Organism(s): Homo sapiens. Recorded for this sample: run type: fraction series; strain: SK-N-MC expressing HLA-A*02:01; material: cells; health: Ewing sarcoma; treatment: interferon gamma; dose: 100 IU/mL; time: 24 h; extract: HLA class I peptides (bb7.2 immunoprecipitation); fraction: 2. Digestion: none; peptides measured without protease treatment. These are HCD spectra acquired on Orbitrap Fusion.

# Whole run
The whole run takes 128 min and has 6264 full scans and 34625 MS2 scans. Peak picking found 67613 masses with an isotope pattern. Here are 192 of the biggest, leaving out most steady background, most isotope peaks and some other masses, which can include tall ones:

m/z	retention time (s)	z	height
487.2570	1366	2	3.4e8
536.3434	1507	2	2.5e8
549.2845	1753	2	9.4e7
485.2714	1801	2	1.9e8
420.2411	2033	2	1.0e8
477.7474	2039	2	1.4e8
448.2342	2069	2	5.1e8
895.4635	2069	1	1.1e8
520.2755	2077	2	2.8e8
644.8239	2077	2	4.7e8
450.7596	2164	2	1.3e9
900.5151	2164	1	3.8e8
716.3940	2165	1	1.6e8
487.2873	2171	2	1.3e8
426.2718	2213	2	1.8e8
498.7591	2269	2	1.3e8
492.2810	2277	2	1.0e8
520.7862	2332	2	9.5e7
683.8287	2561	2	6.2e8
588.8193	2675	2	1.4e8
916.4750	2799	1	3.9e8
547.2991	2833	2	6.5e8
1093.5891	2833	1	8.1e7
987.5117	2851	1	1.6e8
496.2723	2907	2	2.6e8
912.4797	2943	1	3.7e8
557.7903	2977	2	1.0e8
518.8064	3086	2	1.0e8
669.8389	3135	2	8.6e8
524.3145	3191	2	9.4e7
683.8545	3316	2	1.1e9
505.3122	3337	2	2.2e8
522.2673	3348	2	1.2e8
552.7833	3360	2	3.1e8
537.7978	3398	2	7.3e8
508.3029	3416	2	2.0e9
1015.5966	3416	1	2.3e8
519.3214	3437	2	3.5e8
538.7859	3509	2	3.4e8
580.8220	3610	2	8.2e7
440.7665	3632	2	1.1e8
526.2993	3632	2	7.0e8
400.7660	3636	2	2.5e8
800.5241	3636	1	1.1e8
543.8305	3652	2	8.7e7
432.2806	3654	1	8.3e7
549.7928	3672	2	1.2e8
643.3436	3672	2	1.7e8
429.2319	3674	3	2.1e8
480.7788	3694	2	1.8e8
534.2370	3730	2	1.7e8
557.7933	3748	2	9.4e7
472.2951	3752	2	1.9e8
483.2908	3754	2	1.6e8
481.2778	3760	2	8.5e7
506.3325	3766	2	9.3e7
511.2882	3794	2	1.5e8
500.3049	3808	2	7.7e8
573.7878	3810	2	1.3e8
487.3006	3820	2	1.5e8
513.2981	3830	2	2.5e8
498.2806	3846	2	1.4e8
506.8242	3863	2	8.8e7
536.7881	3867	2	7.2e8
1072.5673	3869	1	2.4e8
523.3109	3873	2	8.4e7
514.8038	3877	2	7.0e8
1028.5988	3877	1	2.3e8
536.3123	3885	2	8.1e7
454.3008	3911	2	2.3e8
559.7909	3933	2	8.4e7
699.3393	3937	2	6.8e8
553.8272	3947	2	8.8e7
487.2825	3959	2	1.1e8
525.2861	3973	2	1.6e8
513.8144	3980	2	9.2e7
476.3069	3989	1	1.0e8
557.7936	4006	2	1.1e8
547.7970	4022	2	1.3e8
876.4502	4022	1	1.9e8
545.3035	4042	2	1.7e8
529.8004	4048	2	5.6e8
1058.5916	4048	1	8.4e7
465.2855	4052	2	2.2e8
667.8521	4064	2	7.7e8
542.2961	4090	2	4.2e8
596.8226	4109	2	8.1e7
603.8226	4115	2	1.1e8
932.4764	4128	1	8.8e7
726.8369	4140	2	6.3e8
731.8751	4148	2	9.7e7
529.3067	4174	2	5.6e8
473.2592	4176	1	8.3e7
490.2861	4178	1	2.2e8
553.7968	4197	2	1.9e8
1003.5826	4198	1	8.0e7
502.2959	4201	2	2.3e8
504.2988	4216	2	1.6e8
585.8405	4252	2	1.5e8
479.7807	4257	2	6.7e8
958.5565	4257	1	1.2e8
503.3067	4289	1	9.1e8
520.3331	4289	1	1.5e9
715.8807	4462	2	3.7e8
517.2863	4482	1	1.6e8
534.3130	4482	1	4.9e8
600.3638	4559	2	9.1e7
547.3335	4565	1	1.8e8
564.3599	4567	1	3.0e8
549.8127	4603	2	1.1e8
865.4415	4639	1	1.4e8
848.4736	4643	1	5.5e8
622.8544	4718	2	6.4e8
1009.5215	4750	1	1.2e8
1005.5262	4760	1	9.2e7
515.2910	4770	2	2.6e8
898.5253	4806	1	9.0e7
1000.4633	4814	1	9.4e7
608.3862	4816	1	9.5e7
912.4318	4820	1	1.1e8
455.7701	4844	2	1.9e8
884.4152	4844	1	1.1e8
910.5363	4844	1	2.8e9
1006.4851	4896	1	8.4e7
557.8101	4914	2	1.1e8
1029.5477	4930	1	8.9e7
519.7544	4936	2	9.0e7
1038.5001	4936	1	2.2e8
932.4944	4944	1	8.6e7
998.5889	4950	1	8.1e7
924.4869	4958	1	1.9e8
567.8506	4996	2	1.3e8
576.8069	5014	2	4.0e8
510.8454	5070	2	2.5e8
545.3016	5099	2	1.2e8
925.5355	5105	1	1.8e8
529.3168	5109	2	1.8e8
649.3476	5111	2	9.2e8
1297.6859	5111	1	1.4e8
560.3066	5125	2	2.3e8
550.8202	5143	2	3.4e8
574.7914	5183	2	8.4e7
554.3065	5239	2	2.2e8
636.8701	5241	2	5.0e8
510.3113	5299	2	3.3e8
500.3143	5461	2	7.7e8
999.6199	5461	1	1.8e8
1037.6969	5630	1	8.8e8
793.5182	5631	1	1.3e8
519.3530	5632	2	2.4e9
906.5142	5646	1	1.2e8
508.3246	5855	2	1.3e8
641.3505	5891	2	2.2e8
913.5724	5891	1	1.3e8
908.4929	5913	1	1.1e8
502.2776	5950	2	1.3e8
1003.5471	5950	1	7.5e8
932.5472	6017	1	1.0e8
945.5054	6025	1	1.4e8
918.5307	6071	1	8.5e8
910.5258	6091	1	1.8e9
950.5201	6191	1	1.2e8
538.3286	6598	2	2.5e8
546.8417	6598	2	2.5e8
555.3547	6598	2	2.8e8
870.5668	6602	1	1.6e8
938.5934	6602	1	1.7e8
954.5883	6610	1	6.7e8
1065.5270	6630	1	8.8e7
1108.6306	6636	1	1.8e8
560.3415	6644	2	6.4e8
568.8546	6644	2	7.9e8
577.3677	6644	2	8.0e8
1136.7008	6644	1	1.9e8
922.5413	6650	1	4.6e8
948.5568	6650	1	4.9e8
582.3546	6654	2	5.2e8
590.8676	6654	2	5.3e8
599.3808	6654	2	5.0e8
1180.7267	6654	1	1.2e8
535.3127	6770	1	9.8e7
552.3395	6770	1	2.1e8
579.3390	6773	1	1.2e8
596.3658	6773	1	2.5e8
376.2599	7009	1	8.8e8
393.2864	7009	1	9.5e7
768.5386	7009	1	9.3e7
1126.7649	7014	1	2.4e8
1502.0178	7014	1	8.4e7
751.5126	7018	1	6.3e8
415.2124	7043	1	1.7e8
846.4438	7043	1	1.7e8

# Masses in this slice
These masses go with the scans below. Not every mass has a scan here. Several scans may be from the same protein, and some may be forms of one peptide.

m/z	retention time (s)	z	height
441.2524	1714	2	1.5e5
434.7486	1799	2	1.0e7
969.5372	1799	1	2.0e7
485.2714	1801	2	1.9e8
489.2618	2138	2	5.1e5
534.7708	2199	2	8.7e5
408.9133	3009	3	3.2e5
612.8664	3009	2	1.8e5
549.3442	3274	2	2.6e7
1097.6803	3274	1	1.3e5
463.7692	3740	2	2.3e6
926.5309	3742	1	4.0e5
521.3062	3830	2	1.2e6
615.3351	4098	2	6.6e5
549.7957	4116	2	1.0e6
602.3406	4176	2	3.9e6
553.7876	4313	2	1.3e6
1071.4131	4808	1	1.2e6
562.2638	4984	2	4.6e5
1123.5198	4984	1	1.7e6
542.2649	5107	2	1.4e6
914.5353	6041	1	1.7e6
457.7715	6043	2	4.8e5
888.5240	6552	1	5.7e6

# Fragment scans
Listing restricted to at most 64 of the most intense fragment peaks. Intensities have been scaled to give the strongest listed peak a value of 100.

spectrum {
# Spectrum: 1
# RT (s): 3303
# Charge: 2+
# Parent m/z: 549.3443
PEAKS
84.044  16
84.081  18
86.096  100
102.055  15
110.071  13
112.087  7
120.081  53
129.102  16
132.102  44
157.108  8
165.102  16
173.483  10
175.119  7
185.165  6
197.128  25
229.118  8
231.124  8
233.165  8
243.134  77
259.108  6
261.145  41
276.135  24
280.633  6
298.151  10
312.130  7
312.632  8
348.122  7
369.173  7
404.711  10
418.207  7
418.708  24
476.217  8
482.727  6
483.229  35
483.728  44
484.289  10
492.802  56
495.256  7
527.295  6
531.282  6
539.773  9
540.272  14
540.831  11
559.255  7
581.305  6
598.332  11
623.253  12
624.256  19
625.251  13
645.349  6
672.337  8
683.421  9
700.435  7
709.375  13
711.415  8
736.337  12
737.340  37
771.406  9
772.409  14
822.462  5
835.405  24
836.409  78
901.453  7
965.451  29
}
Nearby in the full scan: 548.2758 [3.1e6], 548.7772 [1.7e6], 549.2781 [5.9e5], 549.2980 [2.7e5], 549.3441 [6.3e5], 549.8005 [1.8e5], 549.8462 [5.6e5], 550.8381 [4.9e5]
Hits: {"RQLEAIVRI": 0.99}
Labelled peaks:
ion	m/z
y1 +I	132.102
y6	700.435
b4	527.295
b5 +A	598.332
b6 +I	711.415
b5-NH3	581.305
a6	683.421
parent-NH3++	540.831
imm E-H2O	84.044
imm L/I	86.096
imm E	102.055
imm R-NH3	112.087

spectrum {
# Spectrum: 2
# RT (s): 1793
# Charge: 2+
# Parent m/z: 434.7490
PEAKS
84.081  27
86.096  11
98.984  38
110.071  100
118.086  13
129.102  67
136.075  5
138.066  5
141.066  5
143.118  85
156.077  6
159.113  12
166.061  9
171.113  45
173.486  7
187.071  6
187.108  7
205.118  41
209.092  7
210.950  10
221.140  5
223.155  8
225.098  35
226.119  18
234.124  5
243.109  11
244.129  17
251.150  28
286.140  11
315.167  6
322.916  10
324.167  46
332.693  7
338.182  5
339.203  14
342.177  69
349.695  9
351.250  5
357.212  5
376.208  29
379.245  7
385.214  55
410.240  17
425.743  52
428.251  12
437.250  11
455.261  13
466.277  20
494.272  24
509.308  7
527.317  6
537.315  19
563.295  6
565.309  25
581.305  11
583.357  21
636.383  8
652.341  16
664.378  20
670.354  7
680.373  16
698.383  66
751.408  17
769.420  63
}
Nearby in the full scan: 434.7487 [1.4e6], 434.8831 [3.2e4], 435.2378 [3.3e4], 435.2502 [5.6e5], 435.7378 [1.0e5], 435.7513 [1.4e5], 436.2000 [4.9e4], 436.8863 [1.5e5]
Hits: {"VADKIHSV": 0.99}
Labelled peaks:
ion	m/z
y1 +V	118.086
y2 +S	205.118
y3 +H	342.177
y4 +I	455.261
y5 +K	583.357
y6 +D	698.383
y6++	349.695
y7 +A	769.420
y7++	385.214
b2 +VA	171.113
b3 +D	286.140
b5 +KI	527.317
b6 +H	664.378
b6++	332.693
b7 +S	751.408
b7++	376.208
y2-H2O	187.108
y3-H2O	324.167
y4-H2O	437.250
y6-H2O	680.373
b5-H2O	509.308
a2	143.118
a6	636.383
parent-H2O++	425.743
internal-AD	187.071
internal-IH-CO	223.155
internal-HS	225.098
internal-DK	244.129
internal-IH	251.150
internal-ADK	315.167
internal-IHS	338.182
internal-DKI	357.212
internal-KIH	379.245
internal-ADKI	428.251
internal-KIHS	466.277
internal-DKIH	494.272
imm K-NH3	84.081
imm L/I	86.096
imm H	110.071

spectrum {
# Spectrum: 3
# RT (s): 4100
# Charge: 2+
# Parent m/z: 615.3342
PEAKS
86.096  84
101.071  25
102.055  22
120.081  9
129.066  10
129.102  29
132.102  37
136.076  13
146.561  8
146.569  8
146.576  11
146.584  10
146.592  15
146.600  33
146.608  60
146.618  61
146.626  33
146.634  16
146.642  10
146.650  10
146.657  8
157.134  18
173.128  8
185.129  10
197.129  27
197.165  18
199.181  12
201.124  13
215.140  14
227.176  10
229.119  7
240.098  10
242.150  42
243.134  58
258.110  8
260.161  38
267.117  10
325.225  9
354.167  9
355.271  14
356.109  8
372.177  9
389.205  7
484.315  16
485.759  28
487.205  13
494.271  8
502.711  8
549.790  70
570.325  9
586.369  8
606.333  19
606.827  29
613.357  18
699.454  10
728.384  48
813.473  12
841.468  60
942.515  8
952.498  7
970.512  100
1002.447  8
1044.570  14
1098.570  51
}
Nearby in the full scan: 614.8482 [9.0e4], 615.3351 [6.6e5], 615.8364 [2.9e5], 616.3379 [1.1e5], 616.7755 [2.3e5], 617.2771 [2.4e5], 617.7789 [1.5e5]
Hits: {"KILEEDLEQI": 0.99}
Labelled peaks:
ion	m/z
y1 +I	132.102
y2 +Q	260.161
y3 +E	389.205
b3 +KIL	355.271
b4 +E	484.315
b5 +E	613.357
b6 +D	728.384
b7 +L	841.468
b8 +E	970.512
b8++	485.759
b9 +Q	1098.570
b9++	549.790
y2-H2O	242.150
y2-NH3	243.134
y3-NH3	372.177
b8-H2O	952.498
a7	813.473
a8	942.515
parent-H2O++	606.333
parent-NH3++	606.827
internal-IL-CO	199.181
internal-DL-CO	201.124
internal-IL	227.176
internal-DL	229.119
internal-EQ-H2O	240.098
internal-EQ	258.110
internal-LEED	487.205
imm L/I	86.096
imm Q	101.071
imm E	102.055

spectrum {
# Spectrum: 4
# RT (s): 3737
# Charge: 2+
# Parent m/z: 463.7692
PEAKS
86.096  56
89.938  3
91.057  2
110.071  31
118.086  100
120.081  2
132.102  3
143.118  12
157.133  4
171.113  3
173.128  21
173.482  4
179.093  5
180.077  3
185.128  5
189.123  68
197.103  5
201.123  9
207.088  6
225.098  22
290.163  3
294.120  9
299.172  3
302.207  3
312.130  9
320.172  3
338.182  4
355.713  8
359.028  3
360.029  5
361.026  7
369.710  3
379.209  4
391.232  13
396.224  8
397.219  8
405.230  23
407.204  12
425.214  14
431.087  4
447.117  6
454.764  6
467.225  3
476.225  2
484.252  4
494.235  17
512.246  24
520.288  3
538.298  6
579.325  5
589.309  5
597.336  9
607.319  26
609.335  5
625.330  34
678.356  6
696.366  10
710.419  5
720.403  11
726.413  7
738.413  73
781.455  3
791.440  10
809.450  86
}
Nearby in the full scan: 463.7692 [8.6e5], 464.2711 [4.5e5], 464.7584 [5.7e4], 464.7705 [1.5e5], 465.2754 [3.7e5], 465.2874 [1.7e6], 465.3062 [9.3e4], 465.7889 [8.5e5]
Hits: {"SLSHSLLAV": 0.95}
Labelled peaks:
ion	m/z
y1 +V	118.086
y2 +A	189.123
y3 +L	302.207
y7	726.413
b2 +SL	201.123
b4 +SH	425.214
b5 +S	512.246
b6 +L	625.330
b7 +L	738.413
b7++	369.710
b8 +A	809.450
b8++	405.230
y2-H2O	171.113
b4-H2O	407.204
b5-H2O	494.235
b6-H2O	607.319
b7-H2O	720.403
b8-H2O	791.440
b8-H2O++	396.224
a2	173.128
a4	397.219
a5	484.252
a6	597.336
a7	710.419
a8	781.455
parent-H2O++	454.764
internal-LA-CO	157.133
internal-LA	185.128
internal-SH-CO	197.103
internal-SH-H2O	207.088
internal-SH	225.098
internal-SHS-H2O	294.120
internal-SHS	312.130
internal-LSH-H2O	320.172
internal-LSH	338.182
imm L/I	86.096
imm H	110.071

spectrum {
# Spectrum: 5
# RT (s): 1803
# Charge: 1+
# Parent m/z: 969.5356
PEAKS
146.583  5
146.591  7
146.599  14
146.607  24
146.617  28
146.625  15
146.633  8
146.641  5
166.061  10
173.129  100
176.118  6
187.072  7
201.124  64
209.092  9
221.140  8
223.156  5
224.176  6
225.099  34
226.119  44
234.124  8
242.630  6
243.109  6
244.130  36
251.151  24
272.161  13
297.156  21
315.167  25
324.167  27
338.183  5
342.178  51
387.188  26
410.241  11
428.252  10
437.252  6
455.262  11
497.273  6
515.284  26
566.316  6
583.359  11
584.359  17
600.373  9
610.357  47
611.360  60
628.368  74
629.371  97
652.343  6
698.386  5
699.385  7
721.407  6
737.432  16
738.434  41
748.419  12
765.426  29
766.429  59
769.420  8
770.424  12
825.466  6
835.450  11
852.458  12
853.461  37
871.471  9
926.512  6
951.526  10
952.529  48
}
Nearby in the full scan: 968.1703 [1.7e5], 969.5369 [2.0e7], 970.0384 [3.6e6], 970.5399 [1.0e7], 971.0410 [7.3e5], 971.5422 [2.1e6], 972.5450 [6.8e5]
Relative to scan 2, the neutral mass is about 101.04 Da heavier. Recurring here: that scan's y3, y4, y5, y6 and y7. Shifted by that mass: scan 2's b2 to 272.161 (b3 here), b3 to 387.188 (b4 here), b5 to 628.368 (b6 here), b6 to 765.426 (b7 here), b7 to 852.458 (b8 here).
Hits: {"TVADKIHSV": 0.99}
Labelled peaks:
ion	m/z
y3 +HSV	342.178
y4 +I	455.262
y5 +K	583.359
y6 +D	698.386
y7 +A	769.420
b2 +TV	201.124
b3 +A	272.161
b4 +D	387.188
b5 +K	515.284
b6 +I	628.368
b7 +H	765.426
b8 +S	852.458
y3-H2O	324.167
y4-H2O	437.252
b5-H2O	497.273
b6-H2O	610.357
a2	173.129
a6	600.373
a7	737.432
parent-H2O	951.526
internal-ADK	315.167
internal-IHS	338.183
internal-ADKI	428.252

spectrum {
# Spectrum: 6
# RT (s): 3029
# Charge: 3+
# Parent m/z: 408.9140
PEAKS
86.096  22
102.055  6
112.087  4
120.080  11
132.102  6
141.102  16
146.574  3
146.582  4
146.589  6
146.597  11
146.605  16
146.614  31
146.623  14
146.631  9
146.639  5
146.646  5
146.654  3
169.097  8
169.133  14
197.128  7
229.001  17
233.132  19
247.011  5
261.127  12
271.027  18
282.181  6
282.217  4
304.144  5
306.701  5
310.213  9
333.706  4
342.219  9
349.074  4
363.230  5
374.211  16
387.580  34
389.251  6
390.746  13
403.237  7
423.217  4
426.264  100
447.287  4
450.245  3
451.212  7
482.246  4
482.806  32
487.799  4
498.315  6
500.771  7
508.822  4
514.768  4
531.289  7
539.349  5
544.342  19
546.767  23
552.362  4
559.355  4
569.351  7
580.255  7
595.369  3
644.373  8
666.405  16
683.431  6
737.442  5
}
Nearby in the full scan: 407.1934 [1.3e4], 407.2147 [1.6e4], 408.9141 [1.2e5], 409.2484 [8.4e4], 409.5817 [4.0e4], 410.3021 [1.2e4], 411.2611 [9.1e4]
Hits: {"M[Oxidation]LLPAPALRRA": 0.90}
Labelled peaks:
ion	m/z
y6	683.431
y6++	342.219
y8++ +PA	426.264
y9++ +L	482.806
y10++ +L	539.349
b2 +M[Oxidation]L	261.127
b3 +L	374.211
y4-NH3	498.315
y5-NH3	569.351
y6-NH3	666.405
y6-NH3++	333.706
y7-NH3	737.442
b2-CH4SO	197.128
b3-CH4SO	310.213
a2	233.132
parent-CH4SO+++	387.580
parent-NH3+++	403.237
internal-LPA	282.181
imm L/I	86.096
imm R-NH3	112.087

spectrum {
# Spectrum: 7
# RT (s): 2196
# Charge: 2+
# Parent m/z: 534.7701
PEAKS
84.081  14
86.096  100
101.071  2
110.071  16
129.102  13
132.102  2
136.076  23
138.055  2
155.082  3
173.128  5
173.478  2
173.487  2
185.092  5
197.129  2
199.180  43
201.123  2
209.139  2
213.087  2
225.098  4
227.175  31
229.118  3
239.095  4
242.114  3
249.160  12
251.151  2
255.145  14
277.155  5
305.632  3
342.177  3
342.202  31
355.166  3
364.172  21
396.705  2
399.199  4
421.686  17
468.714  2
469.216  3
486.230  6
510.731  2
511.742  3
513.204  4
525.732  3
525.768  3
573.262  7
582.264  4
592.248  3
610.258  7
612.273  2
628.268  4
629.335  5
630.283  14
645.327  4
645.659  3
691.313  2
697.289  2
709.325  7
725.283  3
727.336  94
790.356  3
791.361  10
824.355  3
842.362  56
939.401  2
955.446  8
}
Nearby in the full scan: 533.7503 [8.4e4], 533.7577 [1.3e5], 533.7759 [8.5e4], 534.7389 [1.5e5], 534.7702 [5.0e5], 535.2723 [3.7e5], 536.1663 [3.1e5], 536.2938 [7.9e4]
Hits: {"ILDPGSSGSHV": 0.99}
Labelled peaks:
ion	m/z
y2 +HV	255.145
y3 +S	342.177
y4 +G	399.199
y5 +S	486.230
y6 +S	573.262
y7 +G	630.283
y8 +P	727.336
y8++	364.172
y9 +D	842.362
y9++	421.686
y10 +L	955.446
b2 +IL	227.175
b3 +D	342.202
y7-H2O	612.273
y8-H2O	709.325
y8-H2O++	355.166
y9-H2O	824.355
a2	199.180
parent-H2O++	525.768
internal-PG	155.082
internal-DP-CO	185.092
internal-LD-CO	201.123
internal-DP	213.087
internal-SH	225.098
internal-LD	229.118
internal-PGS	242.114
imm L/I	86.096
imm H	110.071

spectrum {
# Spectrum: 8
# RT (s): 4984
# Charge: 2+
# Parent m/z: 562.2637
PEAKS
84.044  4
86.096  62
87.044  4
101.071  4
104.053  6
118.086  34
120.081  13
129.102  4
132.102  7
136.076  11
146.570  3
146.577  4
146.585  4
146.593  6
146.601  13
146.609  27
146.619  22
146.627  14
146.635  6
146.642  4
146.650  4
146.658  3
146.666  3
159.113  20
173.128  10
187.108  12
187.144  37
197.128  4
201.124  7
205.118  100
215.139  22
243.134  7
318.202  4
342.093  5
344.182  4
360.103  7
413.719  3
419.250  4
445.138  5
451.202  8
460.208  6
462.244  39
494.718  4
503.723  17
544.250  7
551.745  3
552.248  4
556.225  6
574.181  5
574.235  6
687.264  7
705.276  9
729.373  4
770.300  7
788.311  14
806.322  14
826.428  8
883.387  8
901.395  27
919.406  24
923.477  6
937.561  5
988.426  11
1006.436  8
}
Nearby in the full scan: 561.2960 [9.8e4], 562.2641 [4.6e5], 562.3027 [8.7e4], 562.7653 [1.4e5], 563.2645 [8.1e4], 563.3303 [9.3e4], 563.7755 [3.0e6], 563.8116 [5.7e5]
Hits: {"TLEDDMTISV": 0.99}
Labelled peaks:
ion	m/z
y1 +V	118.086
y2 +S	205.118
y3 +I	318.202
y4 +T	419.250
b2 +TL	215.139
b3 +E	344.182
b5 +DD	574.235
b6 +M	705.276
b7 +T	806.322
b8 +I	919.406
b9 +S	1006.436
y2-H2O	187.108
b2-H2O	197.128
b5-H2O	556.225
b6-H2O	687.264
b7-H2O	788.311
b8-H2O	901.395
b9-H2O	988.426
a2	187.144
internal-IS-CO	173.128
internal-IS	201.124
internal-LE	243.134
internal-EDD-H2O	342.093
internal-EDD	360.103
imm E-H2O	84.044
imm L/I	86.096
imm M	104.053

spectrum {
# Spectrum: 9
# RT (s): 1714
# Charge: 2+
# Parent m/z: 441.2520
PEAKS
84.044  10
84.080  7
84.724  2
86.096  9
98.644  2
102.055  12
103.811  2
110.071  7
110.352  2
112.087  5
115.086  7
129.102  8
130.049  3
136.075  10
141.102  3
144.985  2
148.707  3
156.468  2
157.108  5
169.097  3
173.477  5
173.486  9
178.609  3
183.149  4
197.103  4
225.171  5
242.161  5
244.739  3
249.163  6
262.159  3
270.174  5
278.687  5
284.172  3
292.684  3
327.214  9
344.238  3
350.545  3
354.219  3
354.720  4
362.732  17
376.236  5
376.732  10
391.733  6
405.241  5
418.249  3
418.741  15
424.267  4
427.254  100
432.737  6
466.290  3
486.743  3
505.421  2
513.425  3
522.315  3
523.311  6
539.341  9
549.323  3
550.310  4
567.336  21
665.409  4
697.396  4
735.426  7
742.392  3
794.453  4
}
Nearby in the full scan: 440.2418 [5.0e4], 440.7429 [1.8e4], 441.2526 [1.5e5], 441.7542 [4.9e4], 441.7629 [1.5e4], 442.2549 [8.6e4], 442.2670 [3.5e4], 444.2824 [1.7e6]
Hits: not identified

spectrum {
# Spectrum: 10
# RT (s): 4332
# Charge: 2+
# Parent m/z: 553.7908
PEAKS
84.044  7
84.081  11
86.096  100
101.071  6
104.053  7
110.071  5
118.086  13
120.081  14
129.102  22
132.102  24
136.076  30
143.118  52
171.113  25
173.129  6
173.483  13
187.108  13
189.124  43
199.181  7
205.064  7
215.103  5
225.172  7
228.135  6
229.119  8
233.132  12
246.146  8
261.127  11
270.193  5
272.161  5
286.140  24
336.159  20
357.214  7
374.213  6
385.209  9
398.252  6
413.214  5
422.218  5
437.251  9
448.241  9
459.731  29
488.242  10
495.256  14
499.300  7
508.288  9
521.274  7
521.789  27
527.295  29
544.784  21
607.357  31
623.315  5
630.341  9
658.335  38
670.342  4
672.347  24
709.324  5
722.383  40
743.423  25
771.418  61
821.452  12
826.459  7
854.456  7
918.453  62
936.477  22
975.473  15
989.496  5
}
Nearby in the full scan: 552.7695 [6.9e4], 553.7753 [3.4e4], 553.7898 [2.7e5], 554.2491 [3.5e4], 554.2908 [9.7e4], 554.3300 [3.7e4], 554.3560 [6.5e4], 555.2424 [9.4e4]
Hits: {"RLQEMLM[Oxidation]GL": 0.99}
Labelled peaks:
ion	m/z
y1 +L	132.102
y2 +G	189.124
y3 +M[Oxidation]	336.159
y6 +EML	709.324
b2 +RL	270.193
b3 +Q	398.252
b4 +E	527.295
b5 +M	658.335
b6 +L	771.418
b7 +M[Oxidation]	918.453
b7++	459.731
b8 +G	975.473
b8++	488.242
y3-CH4SO	272.161
b7-CH4SO	854.456
a4	499.300
a5	630.341
a6	743.423
parent-CH4SO++	521.789
parent-H2O++	544.784
internal-M[Oxidation]G	205.064
internal-LM[Oxidation]-CO	233.132
internal-LM[Oxidation]	261.127
imm E-H2O	84.044
imm L/I	86.096
imm Q	101.071
imm M	104.053
Likely interfering peptide: GLDVDGIYRV (2+, m/z 553.80): y1 118.086, b2 171.113, b3 286.140, b4 385.209, y3 437.251, y5 607.357, b7 670.342, y6 722.383, y7 821.452, y8 936.477

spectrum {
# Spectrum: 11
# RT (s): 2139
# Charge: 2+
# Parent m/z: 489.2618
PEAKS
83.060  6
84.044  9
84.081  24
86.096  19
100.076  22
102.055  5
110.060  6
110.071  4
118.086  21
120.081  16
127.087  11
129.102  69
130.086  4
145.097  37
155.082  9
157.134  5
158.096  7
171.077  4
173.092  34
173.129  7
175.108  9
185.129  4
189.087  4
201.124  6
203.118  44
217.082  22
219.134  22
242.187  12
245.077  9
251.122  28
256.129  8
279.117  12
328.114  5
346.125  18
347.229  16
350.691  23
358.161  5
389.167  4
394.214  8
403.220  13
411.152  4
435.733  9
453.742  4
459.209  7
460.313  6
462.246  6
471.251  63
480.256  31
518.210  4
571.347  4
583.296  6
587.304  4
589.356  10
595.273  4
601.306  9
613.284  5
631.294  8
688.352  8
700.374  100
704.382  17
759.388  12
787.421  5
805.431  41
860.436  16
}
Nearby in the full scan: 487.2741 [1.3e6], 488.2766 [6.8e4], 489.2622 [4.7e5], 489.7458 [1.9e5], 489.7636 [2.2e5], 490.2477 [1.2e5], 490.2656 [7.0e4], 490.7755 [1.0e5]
Hits: {"ATTDELKTV": 0.99}
Labelled peaks:
ion	m/z
y1 +V	118.086
y2 +T	219.134
y3 +K	347.229
y4 +L	460.313
y5 +E	589.356
y6 +D	704.382
y7 +T	805.431
y7++	403.220
y8++ +T	453.742
b2 +AT	173.092
b4 +TD	389.167
b5 +E	518.210
b6 +L	631.294
b7 +K	759.388
b8 +T	860.436
y1-H2O	100.076
y2-H2O	201.124
y5-H2O	571.347
y7-H2O	787.421
y7-H2O++	394.214
b2-H2O	155.082
b3-H2O	256.129
b6-H2O	613.284
a2	145.097
parent-H2O++	480.256
internal-TDE-H2O	328.114
internal-TDE	346.125
internal-DEL	358.161
internal-TDEL	459.209
imm E-H2O	84.044
imm K-NH3	84.081
imm L/I	86.096
imm E	102.055

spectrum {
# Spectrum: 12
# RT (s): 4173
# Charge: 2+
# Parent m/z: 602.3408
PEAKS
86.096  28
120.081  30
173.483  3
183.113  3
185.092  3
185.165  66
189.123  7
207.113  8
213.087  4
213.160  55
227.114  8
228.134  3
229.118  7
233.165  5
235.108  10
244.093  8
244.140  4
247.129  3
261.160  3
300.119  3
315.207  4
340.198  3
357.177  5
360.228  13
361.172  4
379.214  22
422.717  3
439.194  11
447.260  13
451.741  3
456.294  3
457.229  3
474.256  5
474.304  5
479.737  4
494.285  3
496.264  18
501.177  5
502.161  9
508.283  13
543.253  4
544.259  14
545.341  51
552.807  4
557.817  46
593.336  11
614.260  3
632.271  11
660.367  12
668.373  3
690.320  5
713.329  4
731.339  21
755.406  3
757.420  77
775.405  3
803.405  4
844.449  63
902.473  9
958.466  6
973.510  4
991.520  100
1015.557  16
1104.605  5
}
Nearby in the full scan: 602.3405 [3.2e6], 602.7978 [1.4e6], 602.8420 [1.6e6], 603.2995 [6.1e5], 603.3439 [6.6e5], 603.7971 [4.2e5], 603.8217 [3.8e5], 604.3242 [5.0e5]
Hits: {"VLFSPDSRIVA": 0.99}
Labelled peaks:
ion	m/z
y2 +VA	189.123
y5 +SRI	545.341
y6 +D	660.367
y7 +P	757.420
y7++	379.214
y8 +S	844.449
y9 +F	991.520
y9++	496.264
y10 +L	1104.605
y10++	552.807
b2 +VL	213.160
b3 +F	360.228
b4 +S	447.260
b8	902.473
b8++	451.741
b9 +I	1015.557
b9++	508.283
b10++ +V	557.817
y9-H2O	973.510
a2	185.165
parent-H2O++	593.336
internal-SP	185.092
internal-FS-CO	207.113
internal-PD	213.087
internal-LF-CO	233.165
internal-FS	235.108
internal-SR	244.140
internal-LF	261.160
internal-SPD	300.119
internal-SRIV	456.294
internal-PDSRIV	668.373
imm L/I	86.096
imm F	120.081
Likely interfering peptide: QM[Oxidation]QDIVLNEV (2+, m/z 602.80): y2 247.129, y3 361.172, y4 474.256, b5 632.271, b6 731.339, b8 958.466

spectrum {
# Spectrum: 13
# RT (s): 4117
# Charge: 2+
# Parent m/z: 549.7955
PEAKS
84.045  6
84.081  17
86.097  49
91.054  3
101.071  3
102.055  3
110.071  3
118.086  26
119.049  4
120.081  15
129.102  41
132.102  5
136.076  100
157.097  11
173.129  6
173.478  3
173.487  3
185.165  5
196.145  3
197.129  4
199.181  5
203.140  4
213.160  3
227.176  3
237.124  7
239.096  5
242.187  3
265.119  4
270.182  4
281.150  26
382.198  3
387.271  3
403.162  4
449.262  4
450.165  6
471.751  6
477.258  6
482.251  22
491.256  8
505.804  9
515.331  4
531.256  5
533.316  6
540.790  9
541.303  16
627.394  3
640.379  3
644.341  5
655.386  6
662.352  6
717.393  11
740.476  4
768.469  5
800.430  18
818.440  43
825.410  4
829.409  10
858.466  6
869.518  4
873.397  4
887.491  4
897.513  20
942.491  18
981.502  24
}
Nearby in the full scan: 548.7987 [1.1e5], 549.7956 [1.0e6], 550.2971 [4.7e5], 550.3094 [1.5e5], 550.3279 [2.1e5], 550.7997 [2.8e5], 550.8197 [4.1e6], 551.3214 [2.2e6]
Hits: {"GVLKDGFTYV": 0.99}
Labelled peaks:
ion	m/z
y1 +V	118.086
y2 +Y	281.150
y3 +T	382.198
y7	829.409
y8 +L	942.491
y8++	471.751
b2 +GV	157.097
b3 +L	270.182
b7	717.393
b8 +T	818.440
b9 +Y	981.502
b9++	491.256
b8-H2O	800.430
b9-H2O++	482.251
a2	129.102
a3	242.187
parent-H2O++	540.790
internal-VL-CO	185.165
internal-VL	213.160
internal-TY-CO	237.124
internal-TY	265.119
imm K-NH3	84.081
imm L/I	86.097
imm F	120.081
imm Y	136.076

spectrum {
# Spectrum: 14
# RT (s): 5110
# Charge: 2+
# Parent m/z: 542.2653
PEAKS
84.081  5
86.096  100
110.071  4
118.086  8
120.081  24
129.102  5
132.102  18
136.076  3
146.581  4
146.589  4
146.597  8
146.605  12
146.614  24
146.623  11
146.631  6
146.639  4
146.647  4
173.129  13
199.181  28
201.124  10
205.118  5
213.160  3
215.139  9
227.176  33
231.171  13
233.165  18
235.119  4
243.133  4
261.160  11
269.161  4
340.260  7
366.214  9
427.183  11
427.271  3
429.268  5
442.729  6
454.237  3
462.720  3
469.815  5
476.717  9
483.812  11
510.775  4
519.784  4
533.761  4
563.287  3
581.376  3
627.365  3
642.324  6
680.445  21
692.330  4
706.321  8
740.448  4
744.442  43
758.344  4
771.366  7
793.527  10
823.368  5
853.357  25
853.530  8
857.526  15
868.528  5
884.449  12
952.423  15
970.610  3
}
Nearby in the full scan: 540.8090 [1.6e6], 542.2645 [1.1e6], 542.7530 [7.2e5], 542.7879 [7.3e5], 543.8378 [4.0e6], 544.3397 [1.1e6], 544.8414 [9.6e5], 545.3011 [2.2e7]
Hits: {"FIMEGGAM[Oxidation]VL": 0.99}
Labelled peaks:
ion	m/z
y1 +L	132.102
y2 +V	231.171
y6	563.287
y7 +E	692.330
y8 +M	823.368
b2 +FI	261.160
b7	706.321
b8 +M[Oxidation]	853.357
b9 +V	952.423
y2-H2O	213.160
a2	233.165
imm L/I	86.096
imm F	120.081
Likely interfering peptide: ILIPRM[Oxidation]LLV (2+, m/z 542.35): y1 118.086, b2 227.176, b3 340.260, b6 740.448, y6 744.442, b7 853.530, y7 857.526, y8 970.610

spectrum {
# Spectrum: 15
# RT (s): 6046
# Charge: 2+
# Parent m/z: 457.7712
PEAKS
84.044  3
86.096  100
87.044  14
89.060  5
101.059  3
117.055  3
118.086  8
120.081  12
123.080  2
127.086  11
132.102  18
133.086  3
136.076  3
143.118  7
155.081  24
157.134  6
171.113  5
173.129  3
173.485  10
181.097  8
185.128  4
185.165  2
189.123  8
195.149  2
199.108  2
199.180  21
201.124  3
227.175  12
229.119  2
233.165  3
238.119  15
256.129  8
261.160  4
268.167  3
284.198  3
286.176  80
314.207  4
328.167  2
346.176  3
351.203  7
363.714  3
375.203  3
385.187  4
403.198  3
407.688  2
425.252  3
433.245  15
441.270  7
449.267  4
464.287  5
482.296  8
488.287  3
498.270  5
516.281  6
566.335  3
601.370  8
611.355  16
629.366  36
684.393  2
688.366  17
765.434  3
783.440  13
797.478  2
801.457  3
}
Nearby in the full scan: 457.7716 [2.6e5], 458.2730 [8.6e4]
Hits: {"LLGPTFPGL": 0.99}
Labelled peaks:
ion	m/z
y1 +L	132.102
y2 +G	189.123
y3 +P	286.176
y4 +F	433.245
y7 +GPT	688.366
y8 +L	801.457
b2 +LL	227.175
b3 +G	284.198
b5 +PT	482.296
b6 +F	629.366
b8 +PG	783.440
y2-H2O	171.113
y3-H2O	268.167
y5-H2O	516.281
b5-H2O	464.287
b6-H2O	611.355
b8-H2O	765.434
a2	199.180
a6	601.370
internal-GP-CO	127.086
internal-GP	155.081
internal-PT-H2O	181.097
internal-PT	199.108
internal-GPT-H2O	238.119
internal-GPT	256.129
internal-PTF-H2O	328.167
internal-PTF	346.176
internal-GPTF	403.198
imm L/I	86.096
imm F	120.081

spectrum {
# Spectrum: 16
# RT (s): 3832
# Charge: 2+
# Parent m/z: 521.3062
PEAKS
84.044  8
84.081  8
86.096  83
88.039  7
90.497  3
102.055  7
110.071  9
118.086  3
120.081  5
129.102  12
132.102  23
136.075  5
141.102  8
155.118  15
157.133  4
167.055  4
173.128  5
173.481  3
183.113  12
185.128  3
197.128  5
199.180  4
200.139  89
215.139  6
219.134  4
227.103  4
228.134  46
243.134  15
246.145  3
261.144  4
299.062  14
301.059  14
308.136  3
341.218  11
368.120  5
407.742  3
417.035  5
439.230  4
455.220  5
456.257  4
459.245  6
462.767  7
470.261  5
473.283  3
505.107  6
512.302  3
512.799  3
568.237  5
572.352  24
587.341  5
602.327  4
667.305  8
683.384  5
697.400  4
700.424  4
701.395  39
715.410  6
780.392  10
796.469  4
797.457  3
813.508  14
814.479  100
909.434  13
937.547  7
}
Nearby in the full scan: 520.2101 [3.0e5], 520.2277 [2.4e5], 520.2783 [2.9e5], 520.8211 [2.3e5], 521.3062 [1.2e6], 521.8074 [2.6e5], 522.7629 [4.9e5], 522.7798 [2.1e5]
Hits: {"NLIEVARLN": 0.85}
Labelled peaks:
ion	m/z
y2 +LN	246.145
y4 +AR	473.283
y5 +V	572.352
y6 +E	701.395
y7 +I	814.479
y7++	407.742
b2 +NL	228.134
b3 +I	341.218
b4 +E	470.261
b7 +VAR	796.469
y4-NH3	456.257
y6-H2O	683.384
y7-NH3	797.457
a2	200.139
parent-H2O++	512.302
internal-IE-CO	215.139
internal-IE	243.134
imm E-H2O	84.044
imm L/I	86.096
imm E	102.055
parent-H2O++ M+1	512.799

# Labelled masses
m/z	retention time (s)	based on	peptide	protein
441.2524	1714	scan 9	unassigned	-
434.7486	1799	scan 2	VADKIHSV	DUSP14
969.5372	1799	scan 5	TVADKIHSV	DUSP14
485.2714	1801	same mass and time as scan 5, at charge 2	TVADKIHSV	DUSP14
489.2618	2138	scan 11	ATTDELKTV	HIF1A
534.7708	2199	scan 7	ILDPGSSGSHV	SNAPC4
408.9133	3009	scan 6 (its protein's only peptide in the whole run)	M[Oxidation]LLPAPALRRA	ALDH4A1 (rests on one peptide)
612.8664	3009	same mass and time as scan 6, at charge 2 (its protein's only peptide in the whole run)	M[Oxidation]LLPAPALRRA	ALDH4A1 (rests on one peptide)
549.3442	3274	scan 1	RQLEAIVRI	MCM5
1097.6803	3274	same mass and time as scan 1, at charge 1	RQLEAIVRI	MCM5
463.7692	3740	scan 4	SLSHSLLAV	CEP250
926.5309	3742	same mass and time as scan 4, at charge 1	SLSHSLLAV	CEP250
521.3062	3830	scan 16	NLIEVARLN	-
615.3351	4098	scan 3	KILEEDLEQI	CEP250
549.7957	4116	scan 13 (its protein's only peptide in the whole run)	GVLKDGFTYV	NAA60 (rests on one peptide)
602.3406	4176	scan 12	VLFSPDSRIVA	NLE1
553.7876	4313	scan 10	RLQEMLM[Oxidation]GL	CEP250
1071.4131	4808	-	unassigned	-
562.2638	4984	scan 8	TLEDDMTISV	FDFT1
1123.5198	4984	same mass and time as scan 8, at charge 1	TLEDDMTISV	FDFT1
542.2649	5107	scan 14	FIMEGGAM[Oxidation]VL	MCM5
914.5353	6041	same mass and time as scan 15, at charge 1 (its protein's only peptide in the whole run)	LLGPTFPGL	AR (rests on one peptide)
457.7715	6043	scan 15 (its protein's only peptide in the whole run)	LLGPTFPGL	AR (rests on one peptide)
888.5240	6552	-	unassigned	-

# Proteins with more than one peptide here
- Scans 1 and 14: 2 peptides of DNA replication licensing factor MCM5 (MCM5, P33992). These scans cover residues 427-436 and 611-619 of its 734 residues.
- Scans 2 and 5: 2 peptides of Dual specificity protein phosphatase 14 (DUSP14, O95147). These scans cover residues 92-100 of its 198 residues.
- Scans 3, 4 and 10: 3 peptides of Centrosome-associated protein CEP250 (CEP250, Q9BV73). These scans cover residues 523-531, 1679-1688 and 2390-2398 of its 2442 residues.